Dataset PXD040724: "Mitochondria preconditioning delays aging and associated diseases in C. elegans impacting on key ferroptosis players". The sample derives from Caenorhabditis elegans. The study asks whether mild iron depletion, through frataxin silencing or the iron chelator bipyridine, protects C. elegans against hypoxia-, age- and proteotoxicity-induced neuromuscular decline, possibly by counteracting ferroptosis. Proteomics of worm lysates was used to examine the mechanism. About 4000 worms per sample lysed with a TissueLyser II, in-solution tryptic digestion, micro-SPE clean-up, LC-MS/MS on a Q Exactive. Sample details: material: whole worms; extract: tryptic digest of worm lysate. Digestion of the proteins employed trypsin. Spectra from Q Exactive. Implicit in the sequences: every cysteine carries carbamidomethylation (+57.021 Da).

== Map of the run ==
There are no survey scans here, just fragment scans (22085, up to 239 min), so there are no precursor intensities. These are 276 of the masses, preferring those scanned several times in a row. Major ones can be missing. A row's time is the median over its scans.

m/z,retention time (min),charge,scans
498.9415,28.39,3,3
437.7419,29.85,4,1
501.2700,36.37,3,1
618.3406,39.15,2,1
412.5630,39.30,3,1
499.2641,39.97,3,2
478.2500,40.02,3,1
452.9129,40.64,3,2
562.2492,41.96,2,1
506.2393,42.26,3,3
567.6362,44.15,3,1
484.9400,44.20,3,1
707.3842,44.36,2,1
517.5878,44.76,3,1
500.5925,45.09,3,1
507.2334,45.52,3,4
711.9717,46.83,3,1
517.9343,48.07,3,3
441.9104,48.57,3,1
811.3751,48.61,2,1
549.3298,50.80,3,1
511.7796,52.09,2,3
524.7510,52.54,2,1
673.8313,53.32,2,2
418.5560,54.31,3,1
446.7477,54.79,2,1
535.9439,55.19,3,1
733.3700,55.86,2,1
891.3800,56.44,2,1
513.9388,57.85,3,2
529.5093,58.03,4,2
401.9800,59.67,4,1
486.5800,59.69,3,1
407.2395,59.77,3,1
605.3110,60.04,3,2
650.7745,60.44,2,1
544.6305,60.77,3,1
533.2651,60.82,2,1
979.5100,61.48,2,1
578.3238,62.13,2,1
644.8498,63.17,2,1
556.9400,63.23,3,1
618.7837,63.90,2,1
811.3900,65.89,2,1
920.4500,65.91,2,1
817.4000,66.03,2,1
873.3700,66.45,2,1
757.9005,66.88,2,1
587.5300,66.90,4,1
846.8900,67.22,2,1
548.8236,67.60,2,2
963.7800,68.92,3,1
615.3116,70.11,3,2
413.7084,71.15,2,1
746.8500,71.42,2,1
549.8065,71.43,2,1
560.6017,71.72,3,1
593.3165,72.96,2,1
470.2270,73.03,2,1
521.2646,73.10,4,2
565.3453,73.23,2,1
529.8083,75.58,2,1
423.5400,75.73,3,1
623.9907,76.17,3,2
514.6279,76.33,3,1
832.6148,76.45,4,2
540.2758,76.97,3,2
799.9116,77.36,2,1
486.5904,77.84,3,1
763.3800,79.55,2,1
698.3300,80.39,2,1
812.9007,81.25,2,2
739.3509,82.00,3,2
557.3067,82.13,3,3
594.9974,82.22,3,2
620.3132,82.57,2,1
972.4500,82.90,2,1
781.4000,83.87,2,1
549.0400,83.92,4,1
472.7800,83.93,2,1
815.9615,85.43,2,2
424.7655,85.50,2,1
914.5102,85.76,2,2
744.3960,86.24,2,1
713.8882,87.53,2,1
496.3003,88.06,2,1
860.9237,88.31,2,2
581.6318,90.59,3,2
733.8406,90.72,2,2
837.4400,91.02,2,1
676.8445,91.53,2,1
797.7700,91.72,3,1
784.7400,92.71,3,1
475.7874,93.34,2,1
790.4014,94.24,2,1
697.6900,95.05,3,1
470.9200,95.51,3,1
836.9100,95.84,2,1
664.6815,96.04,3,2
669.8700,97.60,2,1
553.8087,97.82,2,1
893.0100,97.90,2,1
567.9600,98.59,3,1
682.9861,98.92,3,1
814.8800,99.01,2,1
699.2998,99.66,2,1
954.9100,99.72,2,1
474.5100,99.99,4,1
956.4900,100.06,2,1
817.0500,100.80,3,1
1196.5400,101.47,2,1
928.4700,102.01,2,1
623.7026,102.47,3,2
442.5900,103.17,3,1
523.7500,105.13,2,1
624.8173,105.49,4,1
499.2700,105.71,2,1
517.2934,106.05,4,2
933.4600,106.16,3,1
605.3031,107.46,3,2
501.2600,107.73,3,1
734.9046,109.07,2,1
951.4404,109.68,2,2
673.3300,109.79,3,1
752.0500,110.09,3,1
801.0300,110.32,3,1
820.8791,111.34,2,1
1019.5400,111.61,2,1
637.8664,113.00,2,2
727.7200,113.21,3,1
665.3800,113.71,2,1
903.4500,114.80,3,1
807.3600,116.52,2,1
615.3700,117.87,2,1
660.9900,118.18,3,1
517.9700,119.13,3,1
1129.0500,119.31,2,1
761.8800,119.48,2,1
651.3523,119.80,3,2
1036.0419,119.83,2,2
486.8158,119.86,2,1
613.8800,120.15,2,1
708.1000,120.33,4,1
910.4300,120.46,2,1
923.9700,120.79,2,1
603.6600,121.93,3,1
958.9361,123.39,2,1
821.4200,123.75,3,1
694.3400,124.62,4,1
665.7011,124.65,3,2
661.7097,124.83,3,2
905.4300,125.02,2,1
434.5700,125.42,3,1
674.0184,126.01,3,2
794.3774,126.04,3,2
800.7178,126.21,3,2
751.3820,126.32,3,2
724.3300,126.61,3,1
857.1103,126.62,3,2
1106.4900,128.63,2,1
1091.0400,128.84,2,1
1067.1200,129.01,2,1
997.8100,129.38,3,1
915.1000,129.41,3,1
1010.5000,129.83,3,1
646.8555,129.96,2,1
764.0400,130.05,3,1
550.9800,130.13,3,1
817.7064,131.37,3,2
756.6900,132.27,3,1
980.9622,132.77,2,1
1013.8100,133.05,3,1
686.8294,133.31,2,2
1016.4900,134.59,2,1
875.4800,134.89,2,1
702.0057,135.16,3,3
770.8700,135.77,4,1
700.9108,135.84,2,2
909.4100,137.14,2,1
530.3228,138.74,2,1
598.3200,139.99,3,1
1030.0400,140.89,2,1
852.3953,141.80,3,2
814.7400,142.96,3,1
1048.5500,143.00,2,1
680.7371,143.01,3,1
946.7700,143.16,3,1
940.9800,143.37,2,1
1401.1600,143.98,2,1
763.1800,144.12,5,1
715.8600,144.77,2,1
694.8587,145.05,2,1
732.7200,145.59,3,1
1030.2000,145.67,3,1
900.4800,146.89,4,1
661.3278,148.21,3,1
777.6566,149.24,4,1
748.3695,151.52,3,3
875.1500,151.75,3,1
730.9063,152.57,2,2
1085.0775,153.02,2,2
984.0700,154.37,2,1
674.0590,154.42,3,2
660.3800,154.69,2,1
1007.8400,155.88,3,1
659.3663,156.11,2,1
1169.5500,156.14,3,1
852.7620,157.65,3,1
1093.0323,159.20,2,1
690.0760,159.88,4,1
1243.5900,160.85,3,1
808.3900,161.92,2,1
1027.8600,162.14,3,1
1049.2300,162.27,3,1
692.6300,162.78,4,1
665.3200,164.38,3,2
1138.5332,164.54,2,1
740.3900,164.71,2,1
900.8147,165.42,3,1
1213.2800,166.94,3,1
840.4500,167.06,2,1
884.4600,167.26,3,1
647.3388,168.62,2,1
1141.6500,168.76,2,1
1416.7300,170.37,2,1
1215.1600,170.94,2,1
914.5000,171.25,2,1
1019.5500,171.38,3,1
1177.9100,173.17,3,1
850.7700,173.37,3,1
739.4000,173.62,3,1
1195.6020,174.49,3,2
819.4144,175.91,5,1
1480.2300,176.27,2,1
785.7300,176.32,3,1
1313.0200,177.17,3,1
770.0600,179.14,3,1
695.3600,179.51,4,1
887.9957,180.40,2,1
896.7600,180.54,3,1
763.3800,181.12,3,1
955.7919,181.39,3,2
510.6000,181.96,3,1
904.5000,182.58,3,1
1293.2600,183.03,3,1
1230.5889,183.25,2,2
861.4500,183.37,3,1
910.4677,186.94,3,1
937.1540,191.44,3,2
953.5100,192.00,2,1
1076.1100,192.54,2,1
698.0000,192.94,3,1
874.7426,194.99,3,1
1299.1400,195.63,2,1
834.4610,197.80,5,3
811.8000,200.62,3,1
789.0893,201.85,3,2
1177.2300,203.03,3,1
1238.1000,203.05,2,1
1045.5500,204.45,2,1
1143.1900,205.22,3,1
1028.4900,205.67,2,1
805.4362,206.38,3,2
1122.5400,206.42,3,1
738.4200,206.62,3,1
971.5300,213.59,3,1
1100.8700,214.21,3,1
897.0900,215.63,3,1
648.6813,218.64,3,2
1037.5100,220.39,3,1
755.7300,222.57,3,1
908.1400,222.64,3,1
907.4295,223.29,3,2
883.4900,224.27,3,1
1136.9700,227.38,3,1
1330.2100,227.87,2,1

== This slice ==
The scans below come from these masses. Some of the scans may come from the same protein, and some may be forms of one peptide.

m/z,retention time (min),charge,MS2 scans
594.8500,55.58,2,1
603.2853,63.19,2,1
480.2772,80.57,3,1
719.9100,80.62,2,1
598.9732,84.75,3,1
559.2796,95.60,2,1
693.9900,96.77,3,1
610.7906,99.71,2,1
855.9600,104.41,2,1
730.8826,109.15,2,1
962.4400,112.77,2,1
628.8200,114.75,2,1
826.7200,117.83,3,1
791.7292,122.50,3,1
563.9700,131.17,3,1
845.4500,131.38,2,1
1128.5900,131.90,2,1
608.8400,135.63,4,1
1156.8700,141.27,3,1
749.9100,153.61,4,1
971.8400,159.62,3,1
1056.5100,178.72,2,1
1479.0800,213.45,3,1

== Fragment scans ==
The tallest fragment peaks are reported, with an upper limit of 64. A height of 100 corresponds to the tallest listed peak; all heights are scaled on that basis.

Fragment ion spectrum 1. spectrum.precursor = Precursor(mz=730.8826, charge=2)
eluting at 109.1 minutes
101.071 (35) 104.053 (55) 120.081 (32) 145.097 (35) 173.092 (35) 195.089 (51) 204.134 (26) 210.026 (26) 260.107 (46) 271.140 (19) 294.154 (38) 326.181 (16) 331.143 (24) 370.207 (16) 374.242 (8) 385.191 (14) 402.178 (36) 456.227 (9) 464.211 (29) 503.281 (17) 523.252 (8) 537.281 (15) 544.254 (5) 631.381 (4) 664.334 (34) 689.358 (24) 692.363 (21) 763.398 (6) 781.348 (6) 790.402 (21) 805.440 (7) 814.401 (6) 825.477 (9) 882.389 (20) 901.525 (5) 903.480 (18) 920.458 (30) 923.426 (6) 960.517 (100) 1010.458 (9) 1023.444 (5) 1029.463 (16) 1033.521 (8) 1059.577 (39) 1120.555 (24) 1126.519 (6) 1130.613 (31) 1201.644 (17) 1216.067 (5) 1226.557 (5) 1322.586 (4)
Peptide: GAMAAVGLTWEQVK (prob. 0.99)
What each peak is: 374.242 = y3 | 503.281 = y4 | 689.358 = y5 | 790.402 = y6 | 903.480 = y7 | 960.517 = y8 | 1059.577 = y9 | 1130.613 = y10 | 1201.644 = y11 | 260.107 = b3 | 331.143 = b4 | 402.178 = b5 | 101.071 = a2 | 104.053 = immonium M
Further peaks fit a co-eluting peptide: GHVIGIDLGTTNSCVSIMEGK [z=3] - 195.089 = b2 | 204.134 = y2 | 294.154 = b3 | 464.211 = y4 | 664.334 = y6 | 763.398 = y7 | 923.426 = y8 | 1010.458 = y9

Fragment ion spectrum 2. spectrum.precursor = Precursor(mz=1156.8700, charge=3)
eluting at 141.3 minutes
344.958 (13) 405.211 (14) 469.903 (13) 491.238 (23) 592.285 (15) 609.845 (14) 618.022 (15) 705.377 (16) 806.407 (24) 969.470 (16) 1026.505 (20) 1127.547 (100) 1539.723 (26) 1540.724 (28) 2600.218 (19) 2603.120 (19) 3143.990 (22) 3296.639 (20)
Peptide: TGVFVGCSASETSGMLTQDPDTVTGYTLTGCVR picked at isotope +1 (prob. 0.85)
What each peak is: 491.238 = y4 | 592.285 = y5 | 705.377 = y6 | 806.407 = y7 | 969.470 = y8 | 1026.505 = y9 | 1127.547 = y10 | 1539.723 = y14 | 405.211 = b4 | 1540.724 = y14 isotope

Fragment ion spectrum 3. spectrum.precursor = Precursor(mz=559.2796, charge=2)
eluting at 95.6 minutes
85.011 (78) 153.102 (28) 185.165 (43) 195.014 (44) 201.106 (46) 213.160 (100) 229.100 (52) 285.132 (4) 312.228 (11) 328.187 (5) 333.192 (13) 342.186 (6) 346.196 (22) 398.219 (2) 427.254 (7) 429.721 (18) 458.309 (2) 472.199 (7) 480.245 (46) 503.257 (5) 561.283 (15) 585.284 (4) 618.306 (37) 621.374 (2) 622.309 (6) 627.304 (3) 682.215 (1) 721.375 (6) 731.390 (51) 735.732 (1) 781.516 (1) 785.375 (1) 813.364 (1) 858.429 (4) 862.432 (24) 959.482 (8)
Peptide: GTPMIGPMWK (prob. 0.99)
What each peak is: 333.192 = y2 | 561.283 = y4 | 618.306 = y5 | 731.390 = y6 | 862.432 = y7 | 959.482 = y8 | 480.245 = y8++ | 785.375 = b8 | 342.186 = int(PMI) | 472.199 = int(GPMW)

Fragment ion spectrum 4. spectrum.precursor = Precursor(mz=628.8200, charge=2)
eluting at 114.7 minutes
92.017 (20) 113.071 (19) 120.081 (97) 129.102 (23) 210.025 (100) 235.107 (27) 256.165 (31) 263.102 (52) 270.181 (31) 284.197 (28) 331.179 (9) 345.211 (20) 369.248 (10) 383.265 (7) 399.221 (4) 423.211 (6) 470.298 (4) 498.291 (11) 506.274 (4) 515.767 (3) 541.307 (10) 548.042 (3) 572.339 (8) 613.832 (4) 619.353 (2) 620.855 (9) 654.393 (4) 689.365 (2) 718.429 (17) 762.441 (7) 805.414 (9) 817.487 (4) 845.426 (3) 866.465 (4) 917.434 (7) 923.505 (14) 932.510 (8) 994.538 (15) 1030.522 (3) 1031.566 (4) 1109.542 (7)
Peptide: FDAGFFQVTPK (prob. 0.99)
What each peak is: 345.211 = y3 | 572.339 = y5 | 866.465 = y7 | 923.505 = y8 | 994.538 = y9 | 1109.542 = y10 | 263.102 = b2 | 129.102 = y1-H2O | 235.107 = a2 | 120.081 = immonium F

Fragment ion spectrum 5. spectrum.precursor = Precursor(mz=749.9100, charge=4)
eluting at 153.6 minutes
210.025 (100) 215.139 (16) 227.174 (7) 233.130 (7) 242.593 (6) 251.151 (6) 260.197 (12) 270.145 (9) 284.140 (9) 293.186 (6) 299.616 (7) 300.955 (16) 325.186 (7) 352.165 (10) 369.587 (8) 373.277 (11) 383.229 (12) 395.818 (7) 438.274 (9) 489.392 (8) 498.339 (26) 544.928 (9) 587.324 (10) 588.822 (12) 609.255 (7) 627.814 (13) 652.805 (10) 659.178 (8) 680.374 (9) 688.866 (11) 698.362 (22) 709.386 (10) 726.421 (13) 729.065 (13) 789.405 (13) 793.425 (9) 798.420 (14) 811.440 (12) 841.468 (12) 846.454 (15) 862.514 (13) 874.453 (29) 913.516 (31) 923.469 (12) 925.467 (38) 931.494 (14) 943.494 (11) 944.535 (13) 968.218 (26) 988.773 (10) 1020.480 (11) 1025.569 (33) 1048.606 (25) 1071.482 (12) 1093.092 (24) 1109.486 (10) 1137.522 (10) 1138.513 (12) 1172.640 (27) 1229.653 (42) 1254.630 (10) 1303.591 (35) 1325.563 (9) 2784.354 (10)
Peptide: VVTEPTALPGGLIGINSFGFGGSNTHVILK picked at isotope +1 (prob. 0.90)
What each peak is: 260.197 = y2 | 373.277 = y3 | 1025.569 = y10 | 1172.640 = y11 | 1229.653 = y12 | 688.866 = y13++ | 789.405 = y15++ | 874.453 = y17++ | 1093.092 = y22++ | 729.065 = y22+++ | 698.362 = b7 | 811.440 = b8 | 680.374 = b7-H2O | 270.145 = int(PTA) | 325.186 = int(LPGG) | 352.165 = int(FGF) | 383.229 = int(PTAL)

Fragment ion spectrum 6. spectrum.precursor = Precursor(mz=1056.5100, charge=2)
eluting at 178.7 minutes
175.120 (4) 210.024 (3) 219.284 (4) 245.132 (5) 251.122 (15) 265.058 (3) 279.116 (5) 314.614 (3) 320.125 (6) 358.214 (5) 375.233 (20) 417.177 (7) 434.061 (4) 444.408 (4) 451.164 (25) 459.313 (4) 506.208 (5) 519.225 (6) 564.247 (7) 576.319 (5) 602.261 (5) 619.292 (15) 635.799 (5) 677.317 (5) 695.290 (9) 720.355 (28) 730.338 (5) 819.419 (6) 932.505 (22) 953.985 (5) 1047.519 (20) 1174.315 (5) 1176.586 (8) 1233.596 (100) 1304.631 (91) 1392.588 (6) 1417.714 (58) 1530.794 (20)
Peptide: MFGDMLLAGEDLVTEDSLR (prob. 0.90)
What each peak is: 175.120 = y1 | 375.233 = y3 | 720.355 = y6 | 819.419 = y7 | 932.505 = y8 | 1047.519 = y9 | 1233.596 = y11 | 1304.631 = y12 | 1417.714 = y13 | 1530.794 = y14 | 279.116 = b2 | 451.164 = b4 | 695.290 = b6 | 251.122 = a2 | 245.132 = int(ML) | 320.125 = int(FGD) | 358.214 = int(MLL) | 417.177 = int(GDML)

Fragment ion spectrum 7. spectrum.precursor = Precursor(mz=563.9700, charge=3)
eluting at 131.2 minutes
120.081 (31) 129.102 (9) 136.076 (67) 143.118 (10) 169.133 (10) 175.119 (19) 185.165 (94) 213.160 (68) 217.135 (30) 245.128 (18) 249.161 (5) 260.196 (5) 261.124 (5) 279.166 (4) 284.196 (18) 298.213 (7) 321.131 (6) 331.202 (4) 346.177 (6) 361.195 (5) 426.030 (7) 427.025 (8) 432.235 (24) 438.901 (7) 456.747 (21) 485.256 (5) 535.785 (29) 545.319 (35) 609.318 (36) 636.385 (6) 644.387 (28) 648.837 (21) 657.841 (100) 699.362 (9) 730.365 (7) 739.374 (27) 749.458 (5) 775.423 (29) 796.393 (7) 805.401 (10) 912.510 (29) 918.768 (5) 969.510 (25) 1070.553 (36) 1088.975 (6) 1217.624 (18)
Peptide: VLYPFTGHMVLAWR (prob. 0.99)
What each peak is: 175.119 = y1 | 361.195 = y2 | 432.235 = y3 | 545.319 = y4 | 644.387 = y5 | 775.423 = y6 | 456.747 = y7++ | 969.510 = y8 | 485.256 = y8++ | 1070.553 = y9 | 535.785 = y9++ | 1217.624 = y10 | 609.318 = y10++ | 657.841 = y11++ | 739.374 = y12++ | 213.160 = b2 | 648.837 = y11-H2O++ | 730.365 = y12-H2O++ | 185.165 = a2 | 217.135 = int(PF-CO) | 245.128 = int(PF) | 261.124 = int(YP) | 284.196 = int(VLA) | 346.177 = int(PFT) | 120.081 = immonium F | 136.076 = immonium Y

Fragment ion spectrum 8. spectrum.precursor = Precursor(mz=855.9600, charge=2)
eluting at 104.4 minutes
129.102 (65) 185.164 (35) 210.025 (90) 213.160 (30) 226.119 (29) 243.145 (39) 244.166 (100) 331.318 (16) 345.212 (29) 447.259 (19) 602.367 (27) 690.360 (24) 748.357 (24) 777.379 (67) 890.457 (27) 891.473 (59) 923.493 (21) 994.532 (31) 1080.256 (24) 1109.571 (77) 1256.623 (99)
Against scan 4, the neutral mass is about 454.28 Da heavier. Shared peaks include that scan's y3, y8 and y9.
Peptide: VLNKFDAGFFQVTPK (prob. 0.99)
What each peak is: 244.166 = y2 | 345.212 = y3 | 923.493 = y8 | 994.532 = y9 | 1109.571 = y10 | 1256.623 = y11 | 213.160 = b2 | 602.367 = b5 | 129.102 = y1-H2O | 185.164 = a2 | 243.145 = int(NK)

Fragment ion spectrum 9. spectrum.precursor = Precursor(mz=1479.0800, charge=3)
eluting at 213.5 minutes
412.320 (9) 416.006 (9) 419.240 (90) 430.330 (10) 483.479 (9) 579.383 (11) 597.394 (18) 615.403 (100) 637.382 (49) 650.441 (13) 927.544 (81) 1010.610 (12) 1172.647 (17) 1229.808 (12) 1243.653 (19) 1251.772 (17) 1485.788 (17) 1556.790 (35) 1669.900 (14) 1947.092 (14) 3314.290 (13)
Peptide: TQEAVENIFTEIESNKDDLYLQALLANQANMPANLLPFR picked at isotope +1 (prob. 0.30) / TQEAVENIFTEIESN[Deamidated]KDDLYLQALLANQANMPANLLPFR (prob. 0.10) / TQEAVEN[Deamidated]IFTEIESNKDDLYLQALLANQANMPANLLPFR (prob. 0.10)
Either deamidation, or the instrument picked a heavier isotope.
What each peak is (best match): 419.240 = y3 | 927.544 = y8 | 1172.647 = y10 | 1243.653 = y11 | 1485.788 = y13 | 1556.790 = y14 | 1669.900 = y15

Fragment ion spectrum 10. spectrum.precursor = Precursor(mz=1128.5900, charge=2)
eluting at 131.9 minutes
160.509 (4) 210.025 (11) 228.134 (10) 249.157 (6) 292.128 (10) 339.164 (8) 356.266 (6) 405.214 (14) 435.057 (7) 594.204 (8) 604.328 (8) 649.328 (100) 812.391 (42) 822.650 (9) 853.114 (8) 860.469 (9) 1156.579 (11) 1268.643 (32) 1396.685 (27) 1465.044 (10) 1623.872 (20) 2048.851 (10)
Peptide: IYQAGVNIQITELYPGGQYK picked at isotope +1 (prob. 0.85) / IYQAGVN[Deamidated]IQITELYPGGQYK (prob. 0.05)
Either deamidation, or the instrument picked a heavier isotope.
What each peak is (best match): 649.328 = y6 | 812.391 = y7 | 1268.643 = y11 | 1396.685 = y12 | 405.214 = b3 | 249.157 = a2 | 228.134 = int(NI) | 292.128 = int(YQ)

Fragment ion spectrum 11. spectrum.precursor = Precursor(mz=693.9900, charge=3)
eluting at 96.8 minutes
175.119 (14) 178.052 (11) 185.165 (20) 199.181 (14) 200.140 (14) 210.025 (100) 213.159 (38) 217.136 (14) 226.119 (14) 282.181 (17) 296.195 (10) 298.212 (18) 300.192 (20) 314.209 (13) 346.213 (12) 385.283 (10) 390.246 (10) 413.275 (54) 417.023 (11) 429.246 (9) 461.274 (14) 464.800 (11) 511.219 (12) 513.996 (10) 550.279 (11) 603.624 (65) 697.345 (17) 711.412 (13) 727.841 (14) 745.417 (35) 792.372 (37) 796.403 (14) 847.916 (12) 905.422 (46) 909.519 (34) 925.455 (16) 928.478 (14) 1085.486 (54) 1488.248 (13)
Peptide: VGDPQEANAICEVFCSKR (prob. 0.99)
What each peak is: 175.119 = y1 | 390.246 = y3 | 550.279 = y4 | 697.345 = y5 | 925.455 = y7 | 1085.486 = y8 | 727.841 = y12++ | 792.372 = y13++

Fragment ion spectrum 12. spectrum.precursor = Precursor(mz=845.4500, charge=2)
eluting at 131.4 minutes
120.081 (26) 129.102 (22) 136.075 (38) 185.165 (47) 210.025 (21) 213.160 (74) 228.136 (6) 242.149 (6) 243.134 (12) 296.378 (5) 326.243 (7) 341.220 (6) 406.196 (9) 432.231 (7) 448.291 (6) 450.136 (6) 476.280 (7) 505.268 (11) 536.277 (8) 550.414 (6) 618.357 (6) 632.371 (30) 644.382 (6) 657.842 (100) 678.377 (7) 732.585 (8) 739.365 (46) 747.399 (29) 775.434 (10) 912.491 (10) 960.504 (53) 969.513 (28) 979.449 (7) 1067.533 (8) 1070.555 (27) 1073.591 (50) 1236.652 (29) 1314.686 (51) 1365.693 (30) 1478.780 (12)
The same neutral mass as scan 7, at another charge and at about the same time. The peaks in common include scan 7's b2, y3, y5, y6, y8, y9, y11++ and y12++.
Peptide: VLYPFTGHMVLAWR (prob. 0.99)
What each peak is: 432.231 = y3 | 644.382 = y5 | 775.434 = y6 | 912.491 = y7 | 969.513 = y8 | 1070.555 = y9 | 1314.686 = y11 | 657.842 = y11++ | 739.365 = y12++ | 213.160 = b2 | 185.165 = a2 | 120.081 = immonium F | 136.075 = immonium Y

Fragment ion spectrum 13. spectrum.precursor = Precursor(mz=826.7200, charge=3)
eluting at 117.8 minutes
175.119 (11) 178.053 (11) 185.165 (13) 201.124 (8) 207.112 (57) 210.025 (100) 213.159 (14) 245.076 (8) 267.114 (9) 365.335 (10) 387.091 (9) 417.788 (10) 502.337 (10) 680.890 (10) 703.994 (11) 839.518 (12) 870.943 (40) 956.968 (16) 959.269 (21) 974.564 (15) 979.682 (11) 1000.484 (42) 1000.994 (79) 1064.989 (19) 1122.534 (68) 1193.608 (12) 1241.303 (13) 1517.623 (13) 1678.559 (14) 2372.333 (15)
Peptide: SFDESGDGYCRTEGVAAIFIQR (prob. 0.90)
What each peak is: 175.119 = y1 | 974.564 = y9 | 680.890 = y12++ | 870.943 = y15++ | 956.968 = y17++ | 1000.484 = y18++ | 1064.989 = y19++ | 1122.534 = y20++ | 207.112 = a2 | 245.076 = int(DE)

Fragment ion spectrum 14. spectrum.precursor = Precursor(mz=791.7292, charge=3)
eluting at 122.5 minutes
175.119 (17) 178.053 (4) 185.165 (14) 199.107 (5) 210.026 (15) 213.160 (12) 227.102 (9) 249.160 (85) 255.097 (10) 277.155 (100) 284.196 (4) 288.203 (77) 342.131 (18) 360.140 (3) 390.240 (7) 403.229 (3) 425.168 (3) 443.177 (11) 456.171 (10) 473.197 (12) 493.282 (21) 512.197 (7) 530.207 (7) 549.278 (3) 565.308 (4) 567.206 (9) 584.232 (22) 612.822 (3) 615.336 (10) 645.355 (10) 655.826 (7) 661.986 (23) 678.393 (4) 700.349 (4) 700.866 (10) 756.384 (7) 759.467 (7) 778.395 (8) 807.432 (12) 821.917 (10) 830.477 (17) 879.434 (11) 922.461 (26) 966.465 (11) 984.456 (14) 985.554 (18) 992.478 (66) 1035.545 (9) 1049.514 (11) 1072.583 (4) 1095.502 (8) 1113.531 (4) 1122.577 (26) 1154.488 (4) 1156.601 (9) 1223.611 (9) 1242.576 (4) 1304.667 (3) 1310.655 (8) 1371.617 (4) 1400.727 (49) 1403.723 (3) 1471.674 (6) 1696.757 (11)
Peptide: IYIPEDNQPFYYGKLEDIR (prob. 0.99)
What each peak is: 175.119 = y1 | 288.203 = y2 | 403.229 = y3 | 645.355 = y5 | 830.477 = y7 | 1156.601 = y9 | 1400.727 = y11 | 700.866 = y11++ | 821.917 = y13++ | 879.434 = y14++ | 992.478 = y16++ | 661.986 = y16+++ | 277.155 = b2 | 390.240 = b3 | 756.384 = y12-NH3++ | 249.160 = a2 | 199.107 = int(PE-CO) | 227.102 = int(PE) | 342.131 = int(PED) | 456.171 = int(PEDN) | 584.232 = int(PEDNQ)

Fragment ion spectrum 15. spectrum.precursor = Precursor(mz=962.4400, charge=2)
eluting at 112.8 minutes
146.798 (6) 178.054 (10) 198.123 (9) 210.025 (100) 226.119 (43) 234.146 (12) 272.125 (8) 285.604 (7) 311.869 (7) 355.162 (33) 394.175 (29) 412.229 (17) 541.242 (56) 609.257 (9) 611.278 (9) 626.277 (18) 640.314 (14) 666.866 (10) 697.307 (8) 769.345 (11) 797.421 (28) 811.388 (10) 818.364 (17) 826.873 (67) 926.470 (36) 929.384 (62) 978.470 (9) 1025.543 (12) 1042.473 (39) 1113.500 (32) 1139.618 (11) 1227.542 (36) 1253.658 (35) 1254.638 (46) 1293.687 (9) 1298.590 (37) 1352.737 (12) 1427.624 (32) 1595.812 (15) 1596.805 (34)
Peptide: VGDPQEANAICEVFCSK (prob. 0.90)
What each peak is: 234.146 = y2 | 394.175 = y3 | 541.242 = y4 | 640.314 = y5 | 769.345 = y6 | 929.384 = y7 | 1042.473 = y8 | 1113.500 = y9 | 1227.542 = y10 | 1298.590 = y11 | 1427.624 = y12 | 826.873 = y14++ | 272.125 = b3 | 626.277 = b6 | 697.307 = b7 | 818.364 = y14-NH3++ | 609.257 = b6-NH3 | 978.470 = b10-NH3 | 198.123 = int(PQ-CO) | 226.119 = int(PQ) | 355.162 = int(PQE) | 611.278 = int(PQEANA)

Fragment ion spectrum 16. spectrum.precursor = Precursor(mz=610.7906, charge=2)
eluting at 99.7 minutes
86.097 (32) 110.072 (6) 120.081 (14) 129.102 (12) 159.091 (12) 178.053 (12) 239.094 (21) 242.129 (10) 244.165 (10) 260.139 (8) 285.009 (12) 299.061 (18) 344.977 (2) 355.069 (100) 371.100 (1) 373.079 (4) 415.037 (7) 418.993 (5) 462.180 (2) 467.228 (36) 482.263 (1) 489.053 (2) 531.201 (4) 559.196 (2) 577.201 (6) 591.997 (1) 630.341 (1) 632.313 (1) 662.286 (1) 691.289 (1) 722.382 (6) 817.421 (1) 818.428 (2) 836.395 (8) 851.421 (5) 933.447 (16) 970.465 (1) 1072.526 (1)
Peptide: WTPGFCDLPK (prob. 0.90)
What each peak is: 244.165 = y2 | 632.313 = y5 | 836.395 = y7 | 933.447 = y8 | 467.228 = y8++ | 129.102 = y1-H2O | 260.139 = a2 | 462.180 = int(PGFC) | 86.097 = immonium L/I | 120.081 = immonium F | 159.091 = immonium W

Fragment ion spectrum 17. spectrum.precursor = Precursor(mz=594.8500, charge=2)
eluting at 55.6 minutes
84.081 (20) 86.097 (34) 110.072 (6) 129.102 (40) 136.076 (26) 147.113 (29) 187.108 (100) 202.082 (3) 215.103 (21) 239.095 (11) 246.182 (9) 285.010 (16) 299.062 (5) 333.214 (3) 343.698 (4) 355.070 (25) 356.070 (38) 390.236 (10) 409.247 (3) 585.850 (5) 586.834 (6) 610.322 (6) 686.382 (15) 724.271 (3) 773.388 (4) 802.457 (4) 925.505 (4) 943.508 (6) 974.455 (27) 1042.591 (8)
Peptide: RTDSLLIGSVK (prob. 0.99)
What each peak is: 147.113 = y1 | 246.182 = y2 | 333.214 = y3 | 390.236 = y4 | 686.382 = b6 | 343.698 = b6++ | 1042.591 = b10 | 129.102 = y1-H2O | 925.505 = b9-H2O | 585.850 = precursor-H2O++ | 84.081 = immonium K-NH3 | 86.097 = immonium L/I
Further peaks fit a co-eluting peptide: DVSNYNSYVK [z=2] - 215.103 = b2 | 409.247 = y3 | 610.322 = y5 | 773.388 = y6 | 974.455 = y8

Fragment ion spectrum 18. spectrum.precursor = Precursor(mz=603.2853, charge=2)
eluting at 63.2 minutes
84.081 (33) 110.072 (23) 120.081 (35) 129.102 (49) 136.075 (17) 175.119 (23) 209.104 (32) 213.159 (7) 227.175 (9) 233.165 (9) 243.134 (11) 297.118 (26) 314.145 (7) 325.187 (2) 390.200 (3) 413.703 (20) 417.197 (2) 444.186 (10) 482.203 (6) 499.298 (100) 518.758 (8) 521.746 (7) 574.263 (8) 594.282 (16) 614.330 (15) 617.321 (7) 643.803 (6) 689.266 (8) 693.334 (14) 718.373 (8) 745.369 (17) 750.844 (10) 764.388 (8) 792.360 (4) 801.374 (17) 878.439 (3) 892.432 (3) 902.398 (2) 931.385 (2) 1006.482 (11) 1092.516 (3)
Peptide: QANFMDPQVR (prob. 0.90)
What each peak is: 175.119 = y1 | 499.298 = y4 | 614.330 = y5 | 745.369 = y6 | 892.432 = y7 | 1006.482 = y8 | 314.145 = b3 | 297.118 = b3-NH3 | 444.186 = b4-NH3 | 689.266 = b6-H2O | 594.282 = precursor-H2O++ | 325.187 = int(PQV) | 120.081 = immonium F

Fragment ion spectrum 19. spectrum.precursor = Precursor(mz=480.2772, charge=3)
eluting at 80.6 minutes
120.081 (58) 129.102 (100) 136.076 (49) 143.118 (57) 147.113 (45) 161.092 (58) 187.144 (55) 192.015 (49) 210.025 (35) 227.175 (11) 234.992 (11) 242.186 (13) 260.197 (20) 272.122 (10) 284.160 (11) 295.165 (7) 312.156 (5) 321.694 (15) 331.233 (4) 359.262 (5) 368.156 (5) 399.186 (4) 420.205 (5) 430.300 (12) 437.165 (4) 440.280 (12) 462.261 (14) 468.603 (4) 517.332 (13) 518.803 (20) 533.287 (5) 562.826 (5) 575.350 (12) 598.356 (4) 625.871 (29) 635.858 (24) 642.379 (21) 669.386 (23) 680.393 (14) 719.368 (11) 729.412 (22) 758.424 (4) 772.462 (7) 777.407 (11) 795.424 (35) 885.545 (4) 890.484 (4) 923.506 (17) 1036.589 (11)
Peptide: TSTILKDYSAVIK (prob. 0.99)
What each peak is: 147.113 = y1 | 260.197 = y2 | 359.262 = y3 | 430.300 = y4 | 517.332 = y5 | 680.393 = y6 | 795.424 = y7 | 923.506 = y8 | 462.261 = y8++ | 1036.589 = y9 | 518.803 = y9++ | 575.350 = y10++ | 625.871 = y11++ | 669.386 = y12++ | 129.102 = y1-H2O | 242.186 = y2-H2O | 777.407 = y7-H2O | 272.122 = b3-H2O | 161.092 = a2 | 227.175 = int(IL) | 437.165 = int(DYSA) | 136.076 = immonium Y

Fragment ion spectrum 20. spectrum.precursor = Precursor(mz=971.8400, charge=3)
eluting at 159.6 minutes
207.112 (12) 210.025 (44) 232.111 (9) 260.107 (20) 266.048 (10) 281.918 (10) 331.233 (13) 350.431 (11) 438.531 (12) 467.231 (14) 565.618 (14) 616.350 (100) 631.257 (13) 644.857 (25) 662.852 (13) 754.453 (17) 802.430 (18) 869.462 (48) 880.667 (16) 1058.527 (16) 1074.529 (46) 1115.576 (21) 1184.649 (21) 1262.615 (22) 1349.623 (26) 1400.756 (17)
Peptide: VPITEARPIYFIYSGMGSQWPGMAIK picked at isotope +1 (prob. 0.60)
What each peak is: 331.233 = y3 | 616.350 = y6 | 802.430 = y7 | 1074.529 = y10 | 1262.615 = y12 | 1349.623 = y13 | 260.107 = int(GMA)

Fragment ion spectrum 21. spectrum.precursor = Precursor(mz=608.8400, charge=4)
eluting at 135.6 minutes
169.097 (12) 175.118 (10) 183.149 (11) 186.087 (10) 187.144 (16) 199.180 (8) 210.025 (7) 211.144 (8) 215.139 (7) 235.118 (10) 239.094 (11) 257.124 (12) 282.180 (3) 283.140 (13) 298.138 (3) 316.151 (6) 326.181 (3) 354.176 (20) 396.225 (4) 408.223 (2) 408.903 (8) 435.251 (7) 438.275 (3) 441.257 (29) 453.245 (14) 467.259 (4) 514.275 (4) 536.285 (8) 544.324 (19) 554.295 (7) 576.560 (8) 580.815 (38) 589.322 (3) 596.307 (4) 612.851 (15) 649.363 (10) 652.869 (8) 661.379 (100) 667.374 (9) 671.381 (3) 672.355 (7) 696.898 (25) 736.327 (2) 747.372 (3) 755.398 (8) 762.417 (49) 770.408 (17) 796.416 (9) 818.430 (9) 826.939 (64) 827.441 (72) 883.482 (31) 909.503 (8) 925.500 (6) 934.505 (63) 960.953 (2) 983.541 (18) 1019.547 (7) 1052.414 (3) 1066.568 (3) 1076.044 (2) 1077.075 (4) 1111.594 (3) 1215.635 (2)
Peptide: IPANAVTIEMAPHSLMQAILRR (prob. 0.99)
What each peak is: 175.118 = y1 | 544.324 = y9++ | 612.851 = y10++ | 408.903 = y10+++ | 661.379 = y11++ | 441.257 = y11+++ | 696.898 = y12++ | 762.417 = y13++ | 826.939 = y14++ | 883.482 = y15++ | 589.322 = y15+++ | 983.541 = y17++ | 211.144 = b2 | 282.180 = b3 | 396.225 = b4 | 467.259 = b5 | 667.374 = b7 | 909.503 = b9 | 652.869 = y11-NH3++ | 818.430 = y14-NH3++ | 925.500 = y16-NH3++ | 649.363 = b7-H2O | 183.149 = a2 | 169.097 = int(PA) | 186.087 = int(AN) | 187.144 = int(TI-CO) | 215.139 = int(TI) | 235.118 = int(PH) | 257.124 = int(ANA) | 283.140 = int(PAN) | 354.176 = int(PANA) | 453.245 = int(PANAV) | 554.295 = int(PANAVT) | 827.441 = y14++ isotope

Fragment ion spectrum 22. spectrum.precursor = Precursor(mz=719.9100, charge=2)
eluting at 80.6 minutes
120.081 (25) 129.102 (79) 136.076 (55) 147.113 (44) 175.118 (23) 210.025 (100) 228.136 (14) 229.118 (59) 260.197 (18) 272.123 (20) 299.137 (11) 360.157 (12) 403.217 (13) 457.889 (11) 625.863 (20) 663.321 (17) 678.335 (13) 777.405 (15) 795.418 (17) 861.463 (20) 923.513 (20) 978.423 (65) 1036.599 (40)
The same neutral mass as scan 19, in a different charge state and at about the same time. The peaks in common include that scan's y1, y2, y7, y8, y9 and y11++.
Peptide: TSTILKDYSAVIK (prob. 0.99)
What each peak is: 147.113 = y1 | 260.197 = y2 | 795.418 = y7 | 923.513 = y8 | 1036.599 = y9 | 625.863 = y11++ | 403.217 = b4 | 129.102 = y1-H2O | 777.405 = y7-H2O | 272.123 = b3-H2O | 136.076 = immonium Y

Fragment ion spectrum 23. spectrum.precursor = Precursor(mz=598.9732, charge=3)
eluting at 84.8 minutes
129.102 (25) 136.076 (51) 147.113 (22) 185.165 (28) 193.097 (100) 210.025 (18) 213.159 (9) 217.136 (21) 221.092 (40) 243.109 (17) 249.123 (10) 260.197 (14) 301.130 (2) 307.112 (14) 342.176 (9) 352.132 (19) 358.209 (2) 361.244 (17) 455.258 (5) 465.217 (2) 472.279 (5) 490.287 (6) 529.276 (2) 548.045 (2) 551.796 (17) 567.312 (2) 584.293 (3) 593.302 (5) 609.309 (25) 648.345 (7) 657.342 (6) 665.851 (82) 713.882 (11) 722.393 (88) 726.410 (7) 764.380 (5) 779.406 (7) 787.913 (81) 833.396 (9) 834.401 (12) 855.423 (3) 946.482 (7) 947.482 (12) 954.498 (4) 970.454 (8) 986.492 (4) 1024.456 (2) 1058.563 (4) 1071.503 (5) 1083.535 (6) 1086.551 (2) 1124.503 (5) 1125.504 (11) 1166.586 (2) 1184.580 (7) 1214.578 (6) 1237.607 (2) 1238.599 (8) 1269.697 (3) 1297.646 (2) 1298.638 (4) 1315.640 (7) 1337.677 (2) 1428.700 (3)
Peptide: GYMLLDRENNVETLK (prob. 0.99)
What each peak is: 147.113 = y1 | 260.197 = y2 | 361.244 = y3 | 490.287 = y4 | 946.482 = y8 | 551.796 = y9++ | 609.309 = y10++ | 665.851 = y11++ | 722.393 = y12++ | 787.913 = y13++ | 221.092 = b2 | 352.132 = b3 | 465.217 = b4 | 129.102 = y1-H2O | 472.279 = y4-H2O | 657.342 = y11-NH3++ | 713.882 = y12-NH3++ | 779.406 = y13-NH3++ | 193.097 = a2 | 593.302 = precursor-NH3+++ | 136.076 = immonium Y

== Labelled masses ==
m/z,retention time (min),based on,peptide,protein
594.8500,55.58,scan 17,RTDSLLIGSVK,fasn-1
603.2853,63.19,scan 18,QANFMDPQVR,fasn-1
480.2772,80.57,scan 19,TSTILKDYSAVIK,fasn-1
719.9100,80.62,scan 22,TSTILKDYSAVIK,fasn-1
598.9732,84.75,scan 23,GYMLLDRENNVETLK,fasn-1
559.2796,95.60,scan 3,GTPMIGPMWK,fasn-1
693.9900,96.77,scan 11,VGDPQEANAICEVFCSKR,fasn-1
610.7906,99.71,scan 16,WTPGFCDLPK,fasn-1
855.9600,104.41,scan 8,VLNKFDAGFFQVTPK,fasn-1
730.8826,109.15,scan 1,GAMAAVGLTWEQVK,fasn-1
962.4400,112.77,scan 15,VGDPQEANAICEVFCSK,fasn-1
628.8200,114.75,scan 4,FDAGFFQVTPK,fasn-1
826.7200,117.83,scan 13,SFDESGDGYCRTEGVAAIFIQR,fasn-1
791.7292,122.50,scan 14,IYIPEDNQPFYYGKLEDIR,fasn-1
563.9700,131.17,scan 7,VLYPFTGHMVLAWR,fasn-1
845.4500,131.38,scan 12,VLYPFTGHMVLAWR,fasn-1
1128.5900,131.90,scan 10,IYQAGVNIQITELYPGGQYK picked at isotope +1,fasn-1
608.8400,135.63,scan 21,IPANAVTIEMAPHSLMQAILRR,fasn-1
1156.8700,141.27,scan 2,TGVFVGCSASETSGMLTQDPDTVTGYTLTGCVR picked at isotope +1,fasn-1
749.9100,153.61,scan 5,VVTEPTALPGGLIGINSFGFGGSNTHVILK picked at isotope +1,fasn-1
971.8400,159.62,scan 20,VPITEARPIYFIYSGMGSQWPGMAIK picked at isotope +1 (uncertain),"fasn-1, if the peptide is right"
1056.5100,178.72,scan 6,MFGDMLLAGEDLVTEDSLR,fasn-1
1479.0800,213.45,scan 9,TQEAVENIFTEIESNKDDLYLQALLANQANMPANLLPFR picked at isotope +1 (only a guess),"fasn-1, if the peptide is right"

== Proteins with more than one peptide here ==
- Scans 1, 2, 3, 4, 5, 6, 7, 8, 10, 11, 12, 13, 14, 15, 16, 17, 18, 19, 21, 22 and 23: 19 peptides of Fatty acid synthase (fasn-1, P91871). These scans cover residues 57-85, 92-116, 141-173, 250-271, 335-362, 412-441, 504-518, 658-671, 792-813, 846-865, 871-880, 932-945, 1004-1022 and 1180-1192 of its 2613 residues. Scans 9 and 20 may belong here too.